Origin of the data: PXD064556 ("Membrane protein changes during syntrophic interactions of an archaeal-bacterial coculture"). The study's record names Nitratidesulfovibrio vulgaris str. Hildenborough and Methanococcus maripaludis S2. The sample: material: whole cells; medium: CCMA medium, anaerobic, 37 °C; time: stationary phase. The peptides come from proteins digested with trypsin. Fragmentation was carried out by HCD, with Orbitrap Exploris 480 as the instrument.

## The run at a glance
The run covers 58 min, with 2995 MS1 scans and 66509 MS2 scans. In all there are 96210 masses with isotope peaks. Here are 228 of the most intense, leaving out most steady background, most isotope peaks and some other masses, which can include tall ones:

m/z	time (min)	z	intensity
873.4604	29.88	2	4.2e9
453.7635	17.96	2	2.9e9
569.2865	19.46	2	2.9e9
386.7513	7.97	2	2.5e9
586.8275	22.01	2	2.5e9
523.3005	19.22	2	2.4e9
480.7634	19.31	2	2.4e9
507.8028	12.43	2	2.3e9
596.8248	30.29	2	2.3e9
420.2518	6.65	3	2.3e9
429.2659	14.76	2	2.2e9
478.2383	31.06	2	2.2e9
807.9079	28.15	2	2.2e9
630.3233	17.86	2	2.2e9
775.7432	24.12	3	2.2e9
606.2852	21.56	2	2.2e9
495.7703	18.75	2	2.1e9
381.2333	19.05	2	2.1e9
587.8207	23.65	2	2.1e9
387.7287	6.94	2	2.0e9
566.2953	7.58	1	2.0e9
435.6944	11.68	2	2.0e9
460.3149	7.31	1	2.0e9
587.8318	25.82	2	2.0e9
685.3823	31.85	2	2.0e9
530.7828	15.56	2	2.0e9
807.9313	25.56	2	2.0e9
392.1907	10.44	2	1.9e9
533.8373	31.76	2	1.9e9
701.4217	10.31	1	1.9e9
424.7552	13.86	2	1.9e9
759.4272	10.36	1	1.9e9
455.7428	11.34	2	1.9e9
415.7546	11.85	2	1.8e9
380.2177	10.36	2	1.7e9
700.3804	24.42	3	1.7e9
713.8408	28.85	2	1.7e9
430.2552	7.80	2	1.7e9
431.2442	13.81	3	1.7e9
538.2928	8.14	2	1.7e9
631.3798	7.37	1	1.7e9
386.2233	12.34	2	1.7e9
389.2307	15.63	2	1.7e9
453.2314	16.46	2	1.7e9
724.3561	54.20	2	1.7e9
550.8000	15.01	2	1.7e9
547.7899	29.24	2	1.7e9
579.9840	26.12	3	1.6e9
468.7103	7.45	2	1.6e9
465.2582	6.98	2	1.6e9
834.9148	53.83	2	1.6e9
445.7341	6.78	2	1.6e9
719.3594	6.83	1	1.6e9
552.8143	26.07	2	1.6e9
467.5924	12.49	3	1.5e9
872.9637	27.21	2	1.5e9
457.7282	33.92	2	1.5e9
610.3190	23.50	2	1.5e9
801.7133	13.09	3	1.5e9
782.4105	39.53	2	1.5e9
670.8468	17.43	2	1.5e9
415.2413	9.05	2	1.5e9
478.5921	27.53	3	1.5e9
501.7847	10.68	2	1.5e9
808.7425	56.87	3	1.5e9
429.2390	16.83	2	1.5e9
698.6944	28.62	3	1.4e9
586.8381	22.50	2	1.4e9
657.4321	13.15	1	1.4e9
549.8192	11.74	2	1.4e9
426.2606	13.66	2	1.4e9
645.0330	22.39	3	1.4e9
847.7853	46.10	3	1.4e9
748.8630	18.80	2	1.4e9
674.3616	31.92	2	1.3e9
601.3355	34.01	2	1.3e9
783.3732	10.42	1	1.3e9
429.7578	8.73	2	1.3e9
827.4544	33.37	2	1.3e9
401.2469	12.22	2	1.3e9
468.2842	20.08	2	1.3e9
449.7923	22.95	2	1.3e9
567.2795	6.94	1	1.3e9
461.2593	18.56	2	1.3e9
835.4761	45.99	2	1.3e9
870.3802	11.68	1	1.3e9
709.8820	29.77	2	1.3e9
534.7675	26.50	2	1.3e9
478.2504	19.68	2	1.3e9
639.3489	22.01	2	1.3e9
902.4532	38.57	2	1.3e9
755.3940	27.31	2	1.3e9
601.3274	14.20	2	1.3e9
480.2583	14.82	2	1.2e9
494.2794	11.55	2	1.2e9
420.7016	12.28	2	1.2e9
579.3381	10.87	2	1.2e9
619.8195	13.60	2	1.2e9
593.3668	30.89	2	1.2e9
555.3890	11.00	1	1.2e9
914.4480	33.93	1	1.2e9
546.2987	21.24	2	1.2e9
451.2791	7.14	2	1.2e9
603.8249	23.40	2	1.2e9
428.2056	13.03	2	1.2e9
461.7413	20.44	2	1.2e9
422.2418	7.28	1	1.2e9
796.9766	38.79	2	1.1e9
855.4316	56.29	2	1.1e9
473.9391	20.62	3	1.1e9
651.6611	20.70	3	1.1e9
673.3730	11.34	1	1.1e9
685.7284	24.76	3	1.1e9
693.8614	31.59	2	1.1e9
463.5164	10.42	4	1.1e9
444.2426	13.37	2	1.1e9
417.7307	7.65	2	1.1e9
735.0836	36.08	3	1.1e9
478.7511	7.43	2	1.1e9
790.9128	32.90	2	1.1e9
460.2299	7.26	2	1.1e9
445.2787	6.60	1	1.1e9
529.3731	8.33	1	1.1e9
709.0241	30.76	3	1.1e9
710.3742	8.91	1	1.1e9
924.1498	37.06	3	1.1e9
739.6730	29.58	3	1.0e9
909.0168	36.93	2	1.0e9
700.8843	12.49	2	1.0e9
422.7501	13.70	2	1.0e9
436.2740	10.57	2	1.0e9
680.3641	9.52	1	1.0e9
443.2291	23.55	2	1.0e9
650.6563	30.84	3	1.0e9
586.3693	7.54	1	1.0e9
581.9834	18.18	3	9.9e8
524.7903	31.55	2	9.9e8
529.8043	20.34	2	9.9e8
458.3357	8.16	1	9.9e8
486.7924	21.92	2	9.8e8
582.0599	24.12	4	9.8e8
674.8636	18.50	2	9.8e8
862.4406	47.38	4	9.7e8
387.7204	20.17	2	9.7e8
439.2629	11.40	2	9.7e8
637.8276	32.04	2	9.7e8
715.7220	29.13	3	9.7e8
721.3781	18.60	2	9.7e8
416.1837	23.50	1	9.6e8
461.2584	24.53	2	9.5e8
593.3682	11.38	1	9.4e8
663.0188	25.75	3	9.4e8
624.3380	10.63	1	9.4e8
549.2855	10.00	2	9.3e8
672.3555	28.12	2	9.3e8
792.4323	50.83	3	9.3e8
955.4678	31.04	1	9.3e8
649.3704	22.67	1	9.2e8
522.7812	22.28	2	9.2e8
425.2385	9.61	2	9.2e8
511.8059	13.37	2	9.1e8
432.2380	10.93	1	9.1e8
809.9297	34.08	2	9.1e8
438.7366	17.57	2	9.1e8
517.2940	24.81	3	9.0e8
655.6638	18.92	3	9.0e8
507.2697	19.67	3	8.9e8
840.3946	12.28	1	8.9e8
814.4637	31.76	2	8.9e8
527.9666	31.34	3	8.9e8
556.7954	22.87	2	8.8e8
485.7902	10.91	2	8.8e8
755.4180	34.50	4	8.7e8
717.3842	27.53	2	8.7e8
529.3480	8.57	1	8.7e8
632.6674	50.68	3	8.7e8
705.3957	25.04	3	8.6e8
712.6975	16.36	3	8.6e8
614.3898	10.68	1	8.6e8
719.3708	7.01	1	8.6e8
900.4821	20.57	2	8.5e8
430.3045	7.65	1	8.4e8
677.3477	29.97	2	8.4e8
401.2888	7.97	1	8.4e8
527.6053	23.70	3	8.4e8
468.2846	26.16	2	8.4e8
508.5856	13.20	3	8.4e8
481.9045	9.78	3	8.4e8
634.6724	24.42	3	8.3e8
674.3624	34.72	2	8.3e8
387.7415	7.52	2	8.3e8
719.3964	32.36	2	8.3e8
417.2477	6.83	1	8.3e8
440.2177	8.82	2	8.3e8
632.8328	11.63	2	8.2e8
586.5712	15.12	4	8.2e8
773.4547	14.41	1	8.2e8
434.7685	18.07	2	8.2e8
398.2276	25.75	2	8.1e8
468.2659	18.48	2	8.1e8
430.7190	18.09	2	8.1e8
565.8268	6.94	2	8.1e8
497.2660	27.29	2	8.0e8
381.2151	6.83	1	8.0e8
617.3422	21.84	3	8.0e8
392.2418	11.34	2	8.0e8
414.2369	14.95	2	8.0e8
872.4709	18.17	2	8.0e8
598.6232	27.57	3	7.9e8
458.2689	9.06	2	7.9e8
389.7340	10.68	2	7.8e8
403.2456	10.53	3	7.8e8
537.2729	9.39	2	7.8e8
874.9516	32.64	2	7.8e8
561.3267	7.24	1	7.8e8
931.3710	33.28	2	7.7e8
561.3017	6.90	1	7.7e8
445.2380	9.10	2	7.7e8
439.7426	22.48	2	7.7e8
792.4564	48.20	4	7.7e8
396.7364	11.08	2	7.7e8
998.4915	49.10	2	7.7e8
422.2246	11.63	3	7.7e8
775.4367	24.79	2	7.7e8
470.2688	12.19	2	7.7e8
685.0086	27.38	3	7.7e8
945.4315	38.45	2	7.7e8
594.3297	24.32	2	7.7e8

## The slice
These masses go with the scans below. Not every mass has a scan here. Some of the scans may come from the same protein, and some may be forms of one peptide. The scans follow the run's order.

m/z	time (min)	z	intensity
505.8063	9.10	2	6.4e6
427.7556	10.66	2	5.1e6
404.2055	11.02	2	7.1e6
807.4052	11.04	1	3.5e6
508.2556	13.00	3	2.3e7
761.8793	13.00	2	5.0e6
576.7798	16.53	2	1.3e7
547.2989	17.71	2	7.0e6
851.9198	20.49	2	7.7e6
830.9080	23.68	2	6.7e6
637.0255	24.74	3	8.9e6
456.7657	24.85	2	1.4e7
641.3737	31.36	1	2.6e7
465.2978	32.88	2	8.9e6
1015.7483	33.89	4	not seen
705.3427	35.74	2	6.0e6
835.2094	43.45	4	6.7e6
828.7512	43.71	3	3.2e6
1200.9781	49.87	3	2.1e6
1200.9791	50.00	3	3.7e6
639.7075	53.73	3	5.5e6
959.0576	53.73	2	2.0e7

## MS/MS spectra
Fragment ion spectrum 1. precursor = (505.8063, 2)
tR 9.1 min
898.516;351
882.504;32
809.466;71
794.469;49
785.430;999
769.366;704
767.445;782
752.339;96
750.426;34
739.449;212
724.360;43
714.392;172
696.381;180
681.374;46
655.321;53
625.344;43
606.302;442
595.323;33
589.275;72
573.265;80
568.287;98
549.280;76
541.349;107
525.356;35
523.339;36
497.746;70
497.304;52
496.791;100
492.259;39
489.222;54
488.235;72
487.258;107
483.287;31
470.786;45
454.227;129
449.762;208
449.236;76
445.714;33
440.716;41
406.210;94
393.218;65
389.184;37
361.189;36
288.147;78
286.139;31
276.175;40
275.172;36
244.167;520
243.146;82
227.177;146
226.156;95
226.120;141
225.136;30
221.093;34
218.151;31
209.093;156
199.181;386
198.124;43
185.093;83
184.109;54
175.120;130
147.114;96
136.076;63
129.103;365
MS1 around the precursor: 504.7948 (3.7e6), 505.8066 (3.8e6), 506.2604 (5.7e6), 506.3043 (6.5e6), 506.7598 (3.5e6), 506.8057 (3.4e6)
Interpreted peaks: 147.114 y1; 244.167 y2; 541.349 b5; 767.445 b7; 129.103 y1-H2O; 226.156 y2-H2O; 523.339 b5-H2O; 750.426 b7-NH3; 739.449 a7; 496.791 precursor-H2O(2+)
Best hit: RVVVSPEPK (prob. 90%)
From: Elongation factor G (fusA-2, Q72B39, Nitratidesulfovibrio vulgaris)

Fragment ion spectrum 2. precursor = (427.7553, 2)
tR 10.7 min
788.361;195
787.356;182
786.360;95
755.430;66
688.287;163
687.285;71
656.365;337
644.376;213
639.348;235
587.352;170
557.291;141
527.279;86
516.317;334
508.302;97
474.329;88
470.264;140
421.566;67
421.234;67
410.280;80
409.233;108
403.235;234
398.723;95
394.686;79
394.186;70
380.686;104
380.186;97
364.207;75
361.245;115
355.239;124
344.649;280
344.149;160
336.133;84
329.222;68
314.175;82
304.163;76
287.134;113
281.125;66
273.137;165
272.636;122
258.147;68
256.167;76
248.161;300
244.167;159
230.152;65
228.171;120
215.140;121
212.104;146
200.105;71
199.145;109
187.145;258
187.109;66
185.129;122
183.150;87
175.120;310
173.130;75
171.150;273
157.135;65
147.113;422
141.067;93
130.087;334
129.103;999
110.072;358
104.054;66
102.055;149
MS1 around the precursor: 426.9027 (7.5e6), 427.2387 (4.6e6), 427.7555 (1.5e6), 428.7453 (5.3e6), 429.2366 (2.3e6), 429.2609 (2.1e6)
Interpreted peaks: 147.113 y1; 244.167 y2; 470.264 y4; 557.291 y5; 656.365 y6; 755.430 y7; 199.145 b2; 129.103 y1-H2O; 130.087 y1-NH3; 171.150 a2; 102.055 imm E
Best hit: VVVSPEPK (prob. 99%)
From: Elongation factor G (fusA-2, Q72B39, Nitratidesulfovibrio vulgaris)

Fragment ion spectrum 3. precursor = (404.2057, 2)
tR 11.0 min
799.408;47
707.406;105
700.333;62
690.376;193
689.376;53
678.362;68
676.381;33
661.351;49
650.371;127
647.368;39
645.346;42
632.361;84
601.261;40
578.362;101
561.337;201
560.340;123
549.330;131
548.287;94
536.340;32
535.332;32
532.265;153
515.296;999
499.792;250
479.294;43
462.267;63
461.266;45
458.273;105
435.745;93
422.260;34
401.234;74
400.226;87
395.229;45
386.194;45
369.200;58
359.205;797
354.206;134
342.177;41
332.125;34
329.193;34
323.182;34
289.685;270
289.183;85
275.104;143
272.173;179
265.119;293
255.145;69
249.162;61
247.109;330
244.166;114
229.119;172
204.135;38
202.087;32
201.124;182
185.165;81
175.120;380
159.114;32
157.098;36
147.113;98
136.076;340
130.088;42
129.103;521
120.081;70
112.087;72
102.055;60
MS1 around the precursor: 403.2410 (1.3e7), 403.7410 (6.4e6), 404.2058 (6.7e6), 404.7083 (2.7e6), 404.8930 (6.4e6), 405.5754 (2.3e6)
Interpreted peaks: 175.120 y1; 272.173 y2; 359.205 y3; 458.273 y4; 515.296 y5; 678.362 y6; 255.145 y2-NH3; 342.177 y3-NH3; 275.104 b2-H2O; 332.125 b3-H2O; 102.055 a1; 265.119 a2; 129.103 int GV-CO; 157.098 int GV; 112.087 imm R-NH3; 136.076 imm Y
Best hit: EYGVSPR (prob. 99%)
From: Elongation factor G (fusA-2, Q72B39, Nitratidesulfovibrio vulgaris)

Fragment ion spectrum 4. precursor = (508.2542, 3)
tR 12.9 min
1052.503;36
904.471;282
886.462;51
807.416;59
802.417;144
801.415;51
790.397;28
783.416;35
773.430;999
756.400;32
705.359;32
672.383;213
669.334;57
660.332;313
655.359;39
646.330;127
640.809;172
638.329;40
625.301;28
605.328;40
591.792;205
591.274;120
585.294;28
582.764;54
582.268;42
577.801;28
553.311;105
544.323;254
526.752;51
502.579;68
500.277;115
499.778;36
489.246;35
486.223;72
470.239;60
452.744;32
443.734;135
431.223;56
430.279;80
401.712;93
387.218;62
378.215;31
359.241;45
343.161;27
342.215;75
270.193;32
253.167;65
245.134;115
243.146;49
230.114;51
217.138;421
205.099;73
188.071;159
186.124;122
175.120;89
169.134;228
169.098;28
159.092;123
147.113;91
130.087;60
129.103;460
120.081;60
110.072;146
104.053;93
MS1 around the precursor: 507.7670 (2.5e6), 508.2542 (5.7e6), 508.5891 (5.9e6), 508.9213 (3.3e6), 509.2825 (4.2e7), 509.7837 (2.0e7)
Interpreted peaks: 147.113 y1; 807.416 y7; 1052.503 y9; 526.752 y9(2+); 591.274 y10(2+); 640.809 y11(2+); 470.239 y12(3+); 489.246 y13(3+); 243.146 b3; 342.215 b4; 129.103 y1-H2O; 130.087 y1-NH3; 582.268 y10-H2O(2+); 582.764 y10-NH3(2+); 502.579 precursor-NH3(3+); 104.053 imm M; 120.081 imm F
Best hit: GGKVENMFDRGGQK (prob. 98%)
From: Elongation factor G (fusA-2, Q72B39, Nitratidesulfovibrio vulgaris)

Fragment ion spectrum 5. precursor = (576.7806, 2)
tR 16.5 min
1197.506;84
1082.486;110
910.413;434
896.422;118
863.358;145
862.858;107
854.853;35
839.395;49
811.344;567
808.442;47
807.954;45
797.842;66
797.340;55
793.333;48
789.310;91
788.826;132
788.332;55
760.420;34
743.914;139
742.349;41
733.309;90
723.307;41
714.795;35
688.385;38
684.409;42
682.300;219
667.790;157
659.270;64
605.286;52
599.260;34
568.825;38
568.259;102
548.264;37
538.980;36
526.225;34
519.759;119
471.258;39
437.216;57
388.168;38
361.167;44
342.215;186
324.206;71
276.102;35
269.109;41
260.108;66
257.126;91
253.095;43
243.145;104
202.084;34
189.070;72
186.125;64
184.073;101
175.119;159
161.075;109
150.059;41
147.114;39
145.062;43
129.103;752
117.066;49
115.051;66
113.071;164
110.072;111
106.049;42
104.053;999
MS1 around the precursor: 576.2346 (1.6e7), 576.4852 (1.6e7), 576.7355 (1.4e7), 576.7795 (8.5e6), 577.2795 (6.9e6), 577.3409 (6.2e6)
Relative to scan 4, this peptide measures about 370.19 Da lighter. The peaks in common include scan 4's b3 and b4. Shifted by that mass: scan 4's y7 to 437.216 (y3 here), y9 to 682.300 (y5 here).
Interpreted peaks: 175.119 y1; 437.216 y3; 568.259 y4; 682.300 y5; 811.344 y6; 910.413 y7; 519.759 y8(2+); 548.264 y9(2+); 115.051 b2; 243.145 b3; 342.215 b4; 471.258 b5; 793.333 y6-H2O; 324.206 b4-H2O; 186.125 int GK; 104.053 imm M
Best hit: GGKVENMFDR (prob. 99%)
From: Elongation factor G (fusA-2, Q72B39, Nitratidesulfovibrio vulgaris)
Probably mixed in: GGMGSGMMQMHDGEGPHRGQNM, 4+, precursor 576.23. Ions: 150.059 y1; 605.286 y5; 742.349 y6; 839.395 y7; 896.422 y8; 1082.486 y10; 1197.506 y11

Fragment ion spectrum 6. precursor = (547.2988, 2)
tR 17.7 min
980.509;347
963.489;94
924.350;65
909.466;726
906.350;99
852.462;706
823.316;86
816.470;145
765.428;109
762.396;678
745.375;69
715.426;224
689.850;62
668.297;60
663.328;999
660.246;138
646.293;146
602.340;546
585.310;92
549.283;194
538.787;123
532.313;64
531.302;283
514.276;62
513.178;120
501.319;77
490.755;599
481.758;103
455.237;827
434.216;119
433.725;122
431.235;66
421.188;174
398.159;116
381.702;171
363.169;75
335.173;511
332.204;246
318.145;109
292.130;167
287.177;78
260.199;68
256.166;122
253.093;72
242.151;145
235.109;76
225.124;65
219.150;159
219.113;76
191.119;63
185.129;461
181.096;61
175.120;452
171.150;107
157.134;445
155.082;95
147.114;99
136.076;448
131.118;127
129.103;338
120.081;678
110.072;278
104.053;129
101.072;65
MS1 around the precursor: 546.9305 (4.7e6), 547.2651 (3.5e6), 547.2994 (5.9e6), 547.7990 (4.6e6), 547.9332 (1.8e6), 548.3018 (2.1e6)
Interpreted peaks: 175.120 y1; 421.188 y3; 549.283 y4; 663.328 y5; 762.396 y6; 381.702 y6(2+); 909.466 y7; 455.237 y7(2+); 980.509 y8; 490.755 y8(2+); 185.129 b2; 745.375 y6-NH3; 157.134 a2; 538.787 precursor-NH3(2+); 191.119 int AF-CO; 219.113 int AF; 104.053 imm M; 120.081 imm F
Best hit: LAFVNKMDR (prob. 99%)
From: Elongation factor G (fusA-2, Q72B39, Nitratidesulfovibrio vulgaris)
Probably mixed in: MEHDFYTLANNKR, 3+, precursor 546.93. Ions: 513.178 b4; 531.302 y4; 602.340 y5; 660.246 b5; 715.426 y6; 816.470 y7; 823.316 b6

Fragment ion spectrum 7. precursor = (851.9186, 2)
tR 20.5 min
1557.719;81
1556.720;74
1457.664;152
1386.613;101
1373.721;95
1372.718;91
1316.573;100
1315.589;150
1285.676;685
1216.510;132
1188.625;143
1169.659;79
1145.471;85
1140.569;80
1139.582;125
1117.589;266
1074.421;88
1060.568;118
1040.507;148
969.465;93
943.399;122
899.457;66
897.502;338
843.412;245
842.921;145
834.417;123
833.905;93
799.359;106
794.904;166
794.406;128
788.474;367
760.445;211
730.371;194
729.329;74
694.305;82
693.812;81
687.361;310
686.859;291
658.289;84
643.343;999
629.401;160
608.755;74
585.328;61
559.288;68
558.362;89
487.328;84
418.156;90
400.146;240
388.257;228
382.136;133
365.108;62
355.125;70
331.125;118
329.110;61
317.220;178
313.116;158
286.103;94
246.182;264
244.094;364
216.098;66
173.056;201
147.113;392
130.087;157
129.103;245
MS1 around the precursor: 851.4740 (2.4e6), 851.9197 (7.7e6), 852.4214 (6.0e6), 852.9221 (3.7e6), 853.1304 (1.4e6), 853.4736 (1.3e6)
Interpreted peaks: 147.113 y1; 246.182 y2; 317.220 y3; 388.257 y4; 487.328 y5; 558.362 y6; 629.401 y7; 760.445 y8; 897.502 y9; 1060.568 y10; 1117.589 y11; 1188.625 y12; 1285.676 y13; 643.343 y13(2+); 1372.718 y14; 686.859 y14(2+); 730.371 y15(2+); 794.406 y17(2+); 173.056 b2; 244.094 b3; 331.125 b4; 418.156 b5; 943.399 b10; 1074.421 b11; 1145.471 b12; 1216.510 b13; 608.755 b13(2+); 1315.589 b14; 658.289 b14(2+); 1386.613 b15; 693.812 b15(2+); 1457.664 b16; 729.329 b16(2+); 1556.720 b17; 129.103 y1-H2O; 130.087 y1-NH3; 313.116 b4-H2O; 400.146 b5-H2O; 216.098 a3; 842.921 precursor-H2O(2+); 843.412 precursor-NH3(2+); 687.361 y14(2+) iso1; 794.904 y17(2+) iso1; 1373.721 y14 iso1; 1557.719 b17 iso1
Best hit: DGASSPAGYHMAAVAAVK (prob. 99%)
From: Elongation factor G (fusA-2, Q72B39, Nitratidesulfovibrio vulgaris)

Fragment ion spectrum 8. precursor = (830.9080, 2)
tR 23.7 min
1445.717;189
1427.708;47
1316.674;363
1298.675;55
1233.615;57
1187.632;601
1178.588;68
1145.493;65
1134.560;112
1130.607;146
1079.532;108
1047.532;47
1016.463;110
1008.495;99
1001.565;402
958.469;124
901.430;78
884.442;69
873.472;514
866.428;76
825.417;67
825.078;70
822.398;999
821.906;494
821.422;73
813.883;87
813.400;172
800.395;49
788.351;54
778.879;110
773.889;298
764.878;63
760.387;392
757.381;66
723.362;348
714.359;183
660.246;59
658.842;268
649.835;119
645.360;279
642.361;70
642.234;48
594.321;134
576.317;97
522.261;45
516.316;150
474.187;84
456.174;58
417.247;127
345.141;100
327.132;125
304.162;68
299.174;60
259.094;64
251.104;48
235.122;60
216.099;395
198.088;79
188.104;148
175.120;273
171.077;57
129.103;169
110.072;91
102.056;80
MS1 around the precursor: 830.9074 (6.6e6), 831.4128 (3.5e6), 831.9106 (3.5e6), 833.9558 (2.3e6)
Interpreted peaks: 175.120 y1; 304.162 y2; 417.247 y3; 516.316 y4; 645.360 y5; 760.387 y6; 873.472 y7; 1001.565 y8; 1130.607 y9; 1187.632 y10; 594.321 y10(2+); 1316.674 y11; 658.842 y11(2+); 1445.717 y12; 723.362 y12(2+); 773.889 y13(2+); 216.099 b2; 345.141 b3; 474.187 b4; 660.246 b6; 788.351 b7; 901.430 b8; 1016.463 b9; 1145.493 b10; 1298.675 y11-H2O; 649.835 y11-H2O(2+); 1427.708 y12-H2O; 714.359 y12-H2O(2+); 764.878 y13-H2O(2+); 198.088 b2-H2O; 327.132 b3-H2O; 456.174 b4-H2O; 642.234 b6-H2O; 188.104 a2; 821.906 precursor-H2O(2+); 822.398 precursor-NH3(2+); 259.094 int EE; 102.056 imm E
Best hit: NTEEGEKLDEVLER (prob. 99%)
From: Elongation factor G (fusA-2, Q72B39, Nitratidesulfovibrio vulgaris)

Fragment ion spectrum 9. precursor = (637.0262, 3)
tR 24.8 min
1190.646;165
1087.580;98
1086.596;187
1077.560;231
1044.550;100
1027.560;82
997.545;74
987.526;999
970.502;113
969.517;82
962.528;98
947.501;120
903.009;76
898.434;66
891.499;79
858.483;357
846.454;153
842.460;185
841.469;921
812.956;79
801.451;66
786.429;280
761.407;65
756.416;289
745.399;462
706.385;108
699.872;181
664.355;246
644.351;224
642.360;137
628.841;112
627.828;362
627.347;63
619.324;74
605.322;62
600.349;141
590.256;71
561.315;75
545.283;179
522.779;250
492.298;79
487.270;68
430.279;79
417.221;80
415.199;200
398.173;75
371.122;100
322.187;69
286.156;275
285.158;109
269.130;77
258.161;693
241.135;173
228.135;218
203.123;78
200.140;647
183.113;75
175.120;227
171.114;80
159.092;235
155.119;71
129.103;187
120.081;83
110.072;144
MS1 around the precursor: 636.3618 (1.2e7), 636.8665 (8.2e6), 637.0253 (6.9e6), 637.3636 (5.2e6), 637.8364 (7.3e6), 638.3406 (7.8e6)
Interpreted peaks: 175.120 y1; 605.322 y5; 706.385 y6; 891.499 y8; 962.528 y9; 1077.560 y10; 1190.646 y11; 664.355 y12(2+); 699.872 y13(2+); 756.416 y14(2+); 812.956 y15(2+); 841.469 y16(2+); 561.315 y16(3+); 228.135 b2; 285.158 b3; 286.156 y2-H2O; 644.351 b13-NH3(2+); 200.140 a2; 322.187 int IAH; 110.072 imm H
Best hit: NIGIIAHIDAGKTTLSER (prob. 99%)
From: Elongation factor G (fusA-2, Q72B39, Nitratidesulfovibrio vulgaris)
Probably mixed in: MVPTGFPNVNAK, 2+, precursor 637.84. Ions: 642.360 y6; 846.454 y8; 947.501 y9; 1044.550 y10

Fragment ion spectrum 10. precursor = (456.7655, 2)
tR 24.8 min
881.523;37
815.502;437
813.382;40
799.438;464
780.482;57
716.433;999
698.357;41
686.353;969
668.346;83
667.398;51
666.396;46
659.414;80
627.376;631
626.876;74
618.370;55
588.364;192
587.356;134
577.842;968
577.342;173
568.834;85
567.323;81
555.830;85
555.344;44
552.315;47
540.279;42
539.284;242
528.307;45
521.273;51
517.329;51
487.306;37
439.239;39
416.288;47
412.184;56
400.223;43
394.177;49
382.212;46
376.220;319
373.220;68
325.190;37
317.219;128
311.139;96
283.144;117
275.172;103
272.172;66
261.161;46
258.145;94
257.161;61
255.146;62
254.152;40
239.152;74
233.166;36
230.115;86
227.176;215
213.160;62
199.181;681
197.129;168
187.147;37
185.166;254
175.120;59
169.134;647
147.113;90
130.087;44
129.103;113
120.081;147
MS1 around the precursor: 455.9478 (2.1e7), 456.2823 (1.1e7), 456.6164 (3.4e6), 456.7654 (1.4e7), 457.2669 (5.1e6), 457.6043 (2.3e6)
Interpreted peaks: 147.113 y1; 275.172 y2; 376.220 y3; 539.284 y4; 686.353 y5; 799.438 y6; 400.223 y6(2+); 227.176 b2; 129.103 y1-H2O; 130.087 y1-NH3; 257.161 y2-H2O; 258.145 y2-NH3; 521.273 y4-H2O; 668.346 y5-H2O; 199.181 a2; 120.081 imm F
Best hit: ILFYTQK (prob. 99%)
From: Elongation factor G (fusA-2, Q72B39, Nitratidesulfovibrio vulgaris)

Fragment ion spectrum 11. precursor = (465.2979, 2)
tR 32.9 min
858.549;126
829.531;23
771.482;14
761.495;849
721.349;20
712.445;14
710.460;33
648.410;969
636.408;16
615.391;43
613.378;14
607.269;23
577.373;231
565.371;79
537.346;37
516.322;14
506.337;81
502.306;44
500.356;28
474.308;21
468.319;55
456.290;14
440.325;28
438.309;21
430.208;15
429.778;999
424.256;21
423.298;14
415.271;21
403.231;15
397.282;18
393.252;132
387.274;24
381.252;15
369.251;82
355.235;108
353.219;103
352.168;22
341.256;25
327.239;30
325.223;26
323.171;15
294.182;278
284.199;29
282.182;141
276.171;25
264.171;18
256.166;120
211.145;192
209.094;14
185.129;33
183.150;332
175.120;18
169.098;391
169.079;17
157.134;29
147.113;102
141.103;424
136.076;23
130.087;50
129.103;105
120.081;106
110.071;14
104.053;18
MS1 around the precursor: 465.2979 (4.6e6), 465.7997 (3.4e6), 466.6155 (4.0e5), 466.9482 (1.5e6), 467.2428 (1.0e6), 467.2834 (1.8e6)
Interpreted peaks: 147.113 y1; 294.182 y2; 393.252 y3; 506.337 y4; 577.373 y5; 648.410 y6; 761.495 y7; 381.252 y7(2+); 858.549 y8; 429.778 y8(2+); 169.098 b2; 282.182 b3; 353.219 b4; 424.256 b5; 537.346 b6; 636.408 b7; 129.103 y1-H2O; 130.087 y1-NH3; 276.171 y2-H2O; 264.171 b3-H2O; 141.103 a2; 325.223 a4; 456.290 precursor-H2O(2+); 157.134 int LA-CO; 183.150 int PL-CO; 185.129 int LA; 211.145 int PL; 256.166 int LAA; 284.199 int ALV; 355.235 int AALV; 369.251 int LAAL; 565.371 int PLAALV; 120.081 imm F
Best hit: APLAALVFK (prob. 99%)
From: Elongation factor G (fusA-2, Q72B39, Nitratidesulfovibrio vulgaris)

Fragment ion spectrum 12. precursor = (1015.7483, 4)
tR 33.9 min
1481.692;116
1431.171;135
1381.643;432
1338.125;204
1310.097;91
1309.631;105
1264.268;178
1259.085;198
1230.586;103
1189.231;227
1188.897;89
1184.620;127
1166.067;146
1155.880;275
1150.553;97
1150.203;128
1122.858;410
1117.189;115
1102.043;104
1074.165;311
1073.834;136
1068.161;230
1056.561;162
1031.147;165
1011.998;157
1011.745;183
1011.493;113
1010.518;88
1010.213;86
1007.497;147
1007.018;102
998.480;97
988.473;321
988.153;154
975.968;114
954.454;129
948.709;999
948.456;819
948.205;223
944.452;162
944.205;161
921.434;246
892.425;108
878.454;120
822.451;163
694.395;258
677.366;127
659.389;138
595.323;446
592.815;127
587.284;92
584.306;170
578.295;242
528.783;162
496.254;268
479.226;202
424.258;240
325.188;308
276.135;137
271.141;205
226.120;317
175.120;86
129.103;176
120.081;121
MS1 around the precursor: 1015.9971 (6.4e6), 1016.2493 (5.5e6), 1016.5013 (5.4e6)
Interpreted peaks: 175.120 y1; 659.389 y6; 822.451 y7; 1056.561 y9; 528.783 y9(2+); 1184.620 y10; 592.815 y10(2+); 1102.043 y19(2+); 1166.067 y21(2+); 1230.586 y22(2+); 1259.085 y23(2+); 1309.631 y24(2+); 1338.125 y25(2+); 892.425 y25(3+); 1381.643 y26(2+); 921.434 y26(3+); 1431.171 y27(2+); 954.454 y27(3+); 1481.692 y28(2+); 988.153 y28(3+); 1031.147 y29(3+); 1073.834 y30(3+); 1122.858 y31(3+); 1155.880 y32(3+); 1188.897 y33(3+); 271.141 b3; 496.254 b5; 595.323 b6; 694.395 b7; 584.306 y10-NH3(2+); 479.226 b5-NH3; 578.295 b6-NH3; 677.366 b7-NH3; 129.103 a2; 1011.493 precursor-NH3(4+); 226.120 int PQ; 276.135 int FQ; 325.188 int PQV; 424.258 int PQVV; 120.081 imm F; 1011.745 precursor-NH3(4+) iso1; 1011.998 precursor-NH3(4+) iso2; 1074.165 y30(3+) iso1; 1189.231 y33(3+) iso1
Best hit: VGNPQVVFQETVSGTGEGAGEFDRELGDQPHYGQVSLR (prob. 99%)
From: Elongation factor G (fusA-2, Q72B39, Nitratidesulfovibrio vulgaris)

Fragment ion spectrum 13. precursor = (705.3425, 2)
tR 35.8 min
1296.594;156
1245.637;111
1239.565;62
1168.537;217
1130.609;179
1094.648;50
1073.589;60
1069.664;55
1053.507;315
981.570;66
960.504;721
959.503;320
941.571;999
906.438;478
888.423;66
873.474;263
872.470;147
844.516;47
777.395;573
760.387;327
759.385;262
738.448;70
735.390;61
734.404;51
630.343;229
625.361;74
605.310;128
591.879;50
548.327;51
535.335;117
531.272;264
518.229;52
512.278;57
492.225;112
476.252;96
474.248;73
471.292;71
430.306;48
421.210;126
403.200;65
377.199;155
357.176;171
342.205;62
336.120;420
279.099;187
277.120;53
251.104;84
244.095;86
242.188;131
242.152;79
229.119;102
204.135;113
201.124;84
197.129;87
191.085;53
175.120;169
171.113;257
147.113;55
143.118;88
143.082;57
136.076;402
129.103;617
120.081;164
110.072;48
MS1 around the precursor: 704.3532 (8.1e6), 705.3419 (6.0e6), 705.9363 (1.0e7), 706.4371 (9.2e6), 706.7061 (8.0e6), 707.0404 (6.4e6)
Interpreted peaks: 175.120 y1; 377.199 y3; 492.225 y4; 605.310 y5; 777.395 y7; 906.438 y8; 1053.507 y9; 1168.537 y10; 1239.565 y11; 1296.594 y12; 171.113 b2; 242.152 b3; 357.176 b4; 759.385 y7-H2O; 888.423 y8-H2O; 143.118 a2; 244.095 int GAD; 120.081 imm F
Best hit: LGADFEATLDAMR (prob. 99%)
From: Elongation factor G (fusA-2, Q72B39, Nitratidesulfovibrio vulgaris)
Probably mixed in: IDLKPVVTDLLGK, 2+, precursor 705.94. Ions: 147.113 y1; 204.135 y2; 229.119 b2; 342.205 b3; 430.306 y4; 844.516 y8; 941.571 y9; 981.570 b9; 1069.664 y10; 1094.648 b10

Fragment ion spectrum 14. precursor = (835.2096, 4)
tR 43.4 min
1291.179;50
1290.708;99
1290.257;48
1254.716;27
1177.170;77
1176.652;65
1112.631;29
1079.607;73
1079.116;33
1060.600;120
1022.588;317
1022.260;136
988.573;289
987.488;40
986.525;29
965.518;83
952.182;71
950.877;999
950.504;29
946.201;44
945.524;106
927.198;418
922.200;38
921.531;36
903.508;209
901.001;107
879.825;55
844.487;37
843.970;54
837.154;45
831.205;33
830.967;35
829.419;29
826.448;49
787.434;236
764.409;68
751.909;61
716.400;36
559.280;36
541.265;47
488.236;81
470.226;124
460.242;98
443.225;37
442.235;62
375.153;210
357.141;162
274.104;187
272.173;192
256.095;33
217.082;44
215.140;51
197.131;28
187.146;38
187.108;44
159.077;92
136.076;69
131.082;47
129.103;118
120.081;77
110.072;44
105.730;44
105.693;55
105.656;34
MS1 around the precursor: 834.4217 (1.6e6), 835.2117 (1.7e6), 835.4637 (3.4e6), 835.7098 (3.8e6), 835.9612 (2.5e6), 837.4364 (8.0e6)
Interpreted peaks: 272.173 y2; 1112.631 y10; 716.400 y12(2+); 751.909 y13(2+); 787.434 y14(2+); 843.970 y15(2+); 901.001 y16(2+); 965.518 y17(2+); 1176.652 y21(2+); 1254.716 y22(2+); 879.825 y23(3+); 903.508 y24(3+); 927.198 y25(3+); 950.877 y26(3+); 988.573 y27(3+); 1022.260 y28(3+); 1060.600 y29(3+); 1079.607 y30(3+); 159.077 b2; 274.104 b3; 375.153 b4; 488.236 b5; 559.280 b6; 826.448 b16(2+); 256.095 b3-H2O; 357.141 b4-H2O; 470.226 b5-H2O; 541.265 b6-H2O; 945.524 b19-NH3(2+); 131.082 a2; 460.242 a5; 830.967 precursor-NH3(4+); 187.146 int TI-CO; 197.131 int PV; 215.140 int TI; 217.082 int DT; 136.076 imm Y; 1022.588 y28(3+) iso1
Best hit: TGDTIAAAERPVLLENIAAYRPVISLAMEPR (prob. 99%)
From: Elongation factor G (fusA-2, Q72B39, Nitratidesulfovibrio vulgaris)

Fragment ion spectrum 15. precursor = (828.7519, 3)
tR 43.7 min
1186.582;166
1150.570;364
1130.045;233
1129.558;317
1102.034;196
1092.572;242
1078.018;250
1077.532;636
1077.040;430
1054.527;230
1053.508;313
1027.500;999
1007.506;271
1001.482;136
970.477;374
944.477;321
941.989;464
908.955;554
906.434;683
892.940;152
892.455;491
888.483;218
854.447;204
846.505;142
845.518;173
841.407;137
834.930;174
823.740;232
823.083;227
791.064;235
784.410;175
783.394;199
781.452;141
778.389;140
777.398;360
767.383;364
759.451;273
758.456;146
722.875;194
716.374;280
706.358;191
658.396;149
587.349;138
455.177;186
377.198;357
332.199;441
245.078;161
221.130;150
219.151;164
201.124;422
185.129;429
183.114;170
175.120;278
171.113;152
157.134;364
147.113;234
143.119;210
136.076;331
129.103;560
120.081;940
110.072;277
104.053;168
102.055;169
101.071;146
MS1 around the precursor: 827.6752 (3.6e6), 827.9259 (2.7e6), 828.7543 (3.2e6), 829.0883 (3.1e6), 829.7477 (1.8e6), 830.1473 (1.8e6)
Relative to scan 13, the neutral mass is about 1074.56 Da heavier. Shared peaks include that scan's y1, y3, y7, y8 and y9.
Interpreted peaks: 175.120 y1; 377.198 y3; 706.358 y6; 777.398 y7; 906.434 y8; 1053.508 y9; 783.394 y14(2+); 970.477 y17(2+); 1027.500 y18(2+); 1077.040 y19(2+); 1150.570 y20(2+); 767.383 y20(3+); 791.064 y21(3+); 185.129 b2; 332.199 b3; 716.374 b13(2+); 1054.527 b19(2+); 157.134 a2; 823.083 precursor-NH3(3+); 143.119 int LG-CO; 171.113 int LG; 102.055 imm E; 104.053 imm M; 120.081 imm F
Best hit: LAFVNKMDRLGADFEATLDAMR (prob. 99%)
From: Elongation factor G (fusA-2, Q72B39, Nitratidesulfovibrio vulgaris)

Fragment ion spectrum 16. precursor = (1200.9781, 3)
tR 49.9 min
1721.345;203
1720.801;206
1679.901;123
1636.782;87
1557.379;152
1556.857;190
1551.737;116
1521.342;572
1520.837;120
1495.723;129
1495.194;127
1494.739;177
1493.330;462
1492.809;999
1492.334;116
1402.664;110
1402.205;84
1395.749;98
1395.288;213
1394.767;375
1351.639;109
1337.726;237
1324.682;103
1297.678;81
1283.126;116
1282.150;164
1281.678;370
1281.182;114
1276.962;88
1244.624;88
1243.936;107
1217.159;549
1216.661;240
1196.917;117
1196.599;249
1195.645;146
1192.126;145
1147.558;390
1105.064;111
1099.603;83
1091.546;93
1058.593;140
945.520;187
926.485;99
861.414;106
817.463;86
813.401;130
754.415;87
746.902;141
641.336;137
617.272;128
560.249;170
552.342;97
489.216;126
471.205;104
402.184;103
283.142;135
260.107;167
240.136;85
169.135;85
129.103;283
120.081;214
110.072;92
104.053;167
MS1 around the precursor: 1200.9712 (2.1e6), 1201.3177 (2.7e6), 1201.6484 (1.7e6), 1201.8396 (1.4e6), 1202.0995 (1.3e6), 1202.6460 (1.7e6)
Interpreted peaks: 817.463 y8; 945.520 y10; 1058.593 y11; 1395.749 y14; 1492.809 y15; 746.902 y15(2+); 1216.661 y24(2+); 1281.182 y25(2+); 1337.726 y26(2+); 1492.334 y29(2+); 1520.837 y30(2+); 402.184 b4; 489.216 b5; 560.249 b6; 617.272 b7; 813.401 b9; 926.485 b10; 1679.901 b17; 471.205 b5-H2O; 552.342 int PVLLE; 641.336 int PIMAVE; 104.053 imm M; 110.072 imm H; 1217.159 y24(2+) iso1; 1281.678 y25(2+) iso1; 1521.342 y30(2+) iso1
Best hit: AAMQSAGPVLLEPIMAVEISVPEAHLGASIGQLGSR with an M+1 precursor (prob. 90%)
From: Elongation factor G (fusA-2, Q72B39, Nitratidesulfovibrio vulgaris)

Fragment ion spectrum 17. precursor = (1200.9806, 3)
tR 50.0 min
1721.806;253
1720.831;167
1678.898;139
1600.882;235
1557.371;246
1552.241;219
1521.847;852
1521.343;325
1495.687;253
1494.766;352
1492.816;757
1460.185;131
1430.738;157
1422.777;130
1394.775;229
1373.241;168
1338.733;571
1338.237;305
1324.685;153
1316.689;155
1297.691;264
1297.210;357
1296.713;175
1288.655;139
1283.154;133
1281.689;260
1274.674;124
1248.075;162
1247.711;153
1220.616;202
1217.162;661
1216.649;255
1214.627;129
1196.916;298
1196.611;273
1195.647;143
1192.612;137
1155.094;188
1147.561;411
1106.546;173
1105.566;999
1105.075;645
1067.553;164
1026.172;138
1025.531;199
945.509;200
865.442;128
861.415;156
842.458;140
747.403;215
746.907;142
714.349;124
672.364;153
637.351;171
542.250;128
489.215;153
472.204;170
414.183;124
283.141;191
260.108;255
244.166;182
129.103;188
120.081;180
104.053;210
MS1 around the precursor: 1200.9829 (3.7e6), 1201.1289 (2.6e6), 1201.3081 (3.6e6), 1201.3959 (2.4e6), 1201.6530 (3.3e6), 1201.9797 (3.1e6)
Interpreted peaks: 945.509 y10; 1195.647 y12; 1492.816 y15; 746.907 y15(2+); 1678.898 y17; 1216.649 y24(2+); 489.215 b5; 542.250 b6-H2O; 104.053 imm M; 747.403 y15(2+) iso1
Best hit: AAMQSAGPVLLEPIMAVEISVPEAHLGASIGQLGSR with an M+1 precursor (prob. 45%)
From: Elongation factor G (fusA-2, Q72B39, Nitratidesulfovibrio vulgaris), if the peptide is right

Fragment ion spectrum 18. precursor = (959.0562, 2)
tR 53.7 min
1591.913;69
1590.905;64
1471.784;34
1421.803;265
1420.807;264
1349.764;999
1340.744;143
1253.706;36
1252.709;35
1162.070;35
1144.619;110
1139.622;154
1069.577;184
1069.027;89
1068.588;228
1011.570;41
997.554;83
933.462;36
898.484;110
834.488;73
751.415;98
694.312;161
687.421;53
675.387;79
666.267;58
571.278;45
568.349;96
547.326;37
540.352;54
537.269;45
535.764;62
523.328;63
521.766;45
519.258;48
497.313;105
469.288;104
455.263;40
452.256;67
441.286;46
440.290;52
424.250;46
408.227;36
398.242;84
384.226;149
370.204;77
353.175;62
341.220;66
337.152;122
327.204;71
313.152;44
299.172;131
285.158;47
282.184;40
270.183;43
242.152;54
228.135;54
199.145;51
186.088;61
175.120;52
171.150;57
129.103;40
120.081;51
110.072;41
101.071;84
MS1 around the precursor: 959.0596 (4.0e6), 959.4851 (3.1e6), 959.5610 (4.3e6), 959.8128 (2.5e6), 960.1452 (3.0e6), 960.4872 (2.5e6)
Interpreted peaks: 175.120 y1; 547.326 y5; 751.415 y7; 898.484 y8; 1011.570 y9; 1068.588 y10; 1139.622 y11; 1252.709 y12; 1349.764 y13; 675.387 y13(2+); 1420.807 y14; 1590.905 y16; 199.145 b2; 327.204 b3; 384.226 b4; 497.313 b5; 568.349 b6; 171.150 a2; 540.352 a6; 186.088 int QG; 228.135 int VQ; 242.152 int GLA; 282.184 int LAP; 285.158 int VQG; 299.172 int QGL; 398.242 int VQGL; 101.071 imm Q; 120.081 imm F; 1253.706 y12 iso1; 1421.803 y14 iso1; 1591.913 y16 iso1
Best hit: VVQGLAPLAGLFGFSTALR (prob. 99%)
From: Elongation factor G (fusA-2, Q72B39, Nitratidesulfovibrio vulgaris)

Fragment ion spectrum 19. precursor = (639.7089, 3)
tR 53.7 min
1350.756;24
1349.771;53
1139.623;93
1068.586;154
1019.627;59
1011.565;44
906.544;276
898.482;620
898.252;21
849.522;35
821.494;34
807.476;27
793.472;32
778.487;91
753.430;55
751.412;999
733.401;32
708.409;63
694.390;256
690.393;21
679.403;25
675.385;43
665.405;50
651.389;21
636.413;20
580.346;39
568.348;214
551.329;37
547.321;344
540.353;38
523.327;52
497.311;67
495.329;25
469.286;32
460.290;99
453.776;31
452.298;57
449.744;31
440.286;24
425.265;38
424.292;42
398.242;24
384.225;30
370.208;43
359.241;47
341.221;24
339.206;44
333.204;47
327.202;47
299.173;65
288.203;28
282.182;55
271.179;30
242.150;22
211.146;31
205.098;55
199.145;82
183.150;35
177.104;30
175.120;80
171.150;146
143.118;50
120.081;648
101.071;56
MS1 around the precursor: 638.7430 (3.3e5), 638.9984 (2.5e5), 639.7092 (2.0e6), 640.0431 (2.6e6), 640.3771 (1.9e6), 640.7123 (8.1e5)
The same neutral mass as scan 18, at another charge and at about the same time. The peaks in common include that scan's y5, y7, y8, y9, y10, y11, y13 and y13(2+).
Interpreted peaks: 175.120 y1; 288.203 y2; 359.241 y3; 460.290 y4; 547.321 y5; 694.390 y6; 751.412 y7; 898.482 y8; 449.744 y8(2+); 1011.565 y9; 1068.586 y10; 1139.623 y11; 1349.771 y13; 675.385 y13(2+); 199.145 b2; 327.202 b3; 384.225 b4; 497.311 b5; 568.348 b6; 665.405 b7; 778.487 b8; 849.522 b9; 906.544 b10; 1019.627 b11; 271.179 y2-NH3; 733.401 y7-H2O; 171.150 a2; 540.353 a6; 177.104 int FG-CO; 183.150 int PL-CO; 205.098 int FG; 211.146 int PL; 242.150 int GLA; 282.182 int LAP; 299.173 int QGL; 339.206 int GLAP; 370.208 int QGLA; 398.242 int VQGL; 101.071 imm Q; 120.081 imm F
Best hit: VVQGLAPLAGLFGFSTALR (prob. 99%)
From: Elongation factor G (fusA-2, Q72B39, Nitratidesulfovibrio vulgaris)

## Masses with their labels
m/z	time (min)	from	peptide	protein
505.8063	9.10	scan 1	RVVVSPEPK	fusA-2
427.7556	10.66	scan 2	VVVSPEPK	fusA-2
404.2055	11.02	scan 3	EYGVSPR	fusA-2
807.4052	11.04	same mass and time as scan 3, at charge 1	EYGVSPR	fusA-2
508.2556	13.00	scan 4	GGKVENMFDRGGQK	fusA-2
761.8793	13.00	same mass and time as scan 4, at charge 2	GGKVENMFDRGGQK	fusA-2
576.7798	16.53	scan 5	GGKVENMFDR	fusA-2
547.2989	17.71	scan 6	LAFVNKMDR	fusA-2
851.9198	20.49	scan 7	DGASSPAGYHMAAVAAVK	fusA-2
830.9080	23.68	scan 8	NTEEGEKLDEVLER	fusA-2
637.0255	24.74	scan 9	NIGIIAHIDAGKTTLSER	fusA-2
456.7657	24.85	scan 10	ILFYTQK	fusA-2
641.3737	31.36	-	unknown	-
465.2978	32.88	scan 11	APLAALVFK	fusA-2
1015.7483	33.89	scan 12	VGNPQVVFQETVSGTGEGAGEFDRELGDQPHYGQVSLR	fusA-2
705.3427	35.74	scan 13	LGADFEATLDAMR	fusA-2
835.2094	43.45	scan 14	TGDTIAAAERPVLLENIAAYRPVISLAMEPR	fusA-2
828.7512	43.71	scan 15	LAFVNKMDRLGADFEATLDAMR	fusA-2
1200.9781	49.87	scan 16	AAMQSAGPVLLEPIMAVEISVPEAHLGASIGQLGSR with an M+1 precursor	fusA-2
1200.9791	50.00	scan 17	AAMQSAGPVLLEPIMAVEISVPEAHLGASIGQLGSR with an M+1 precursor (only a guess)	fusA-2, if the peptide is right
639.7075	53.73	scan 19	VVQGLAPLAGLFGFSTALR	fusA-2
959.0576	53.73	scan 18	VVQGLAPLAGLFGFSTALR	fusA-2

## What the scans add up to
- Scans 1, 2, 3, 4, 5, 6, 7, 8, 9, 10, 11, 12, 13, 14, 15, 16, 18 and 19: 17 peptides of Elongation factor G (fusA-2, Q72B39, Nitratidesulfovibrio vulgaris). These scans cover residues 16-40, 135-156, 302-319, 388-432, 471-515 and 576-662 of its 682 residues. Scan 17 may belong here too.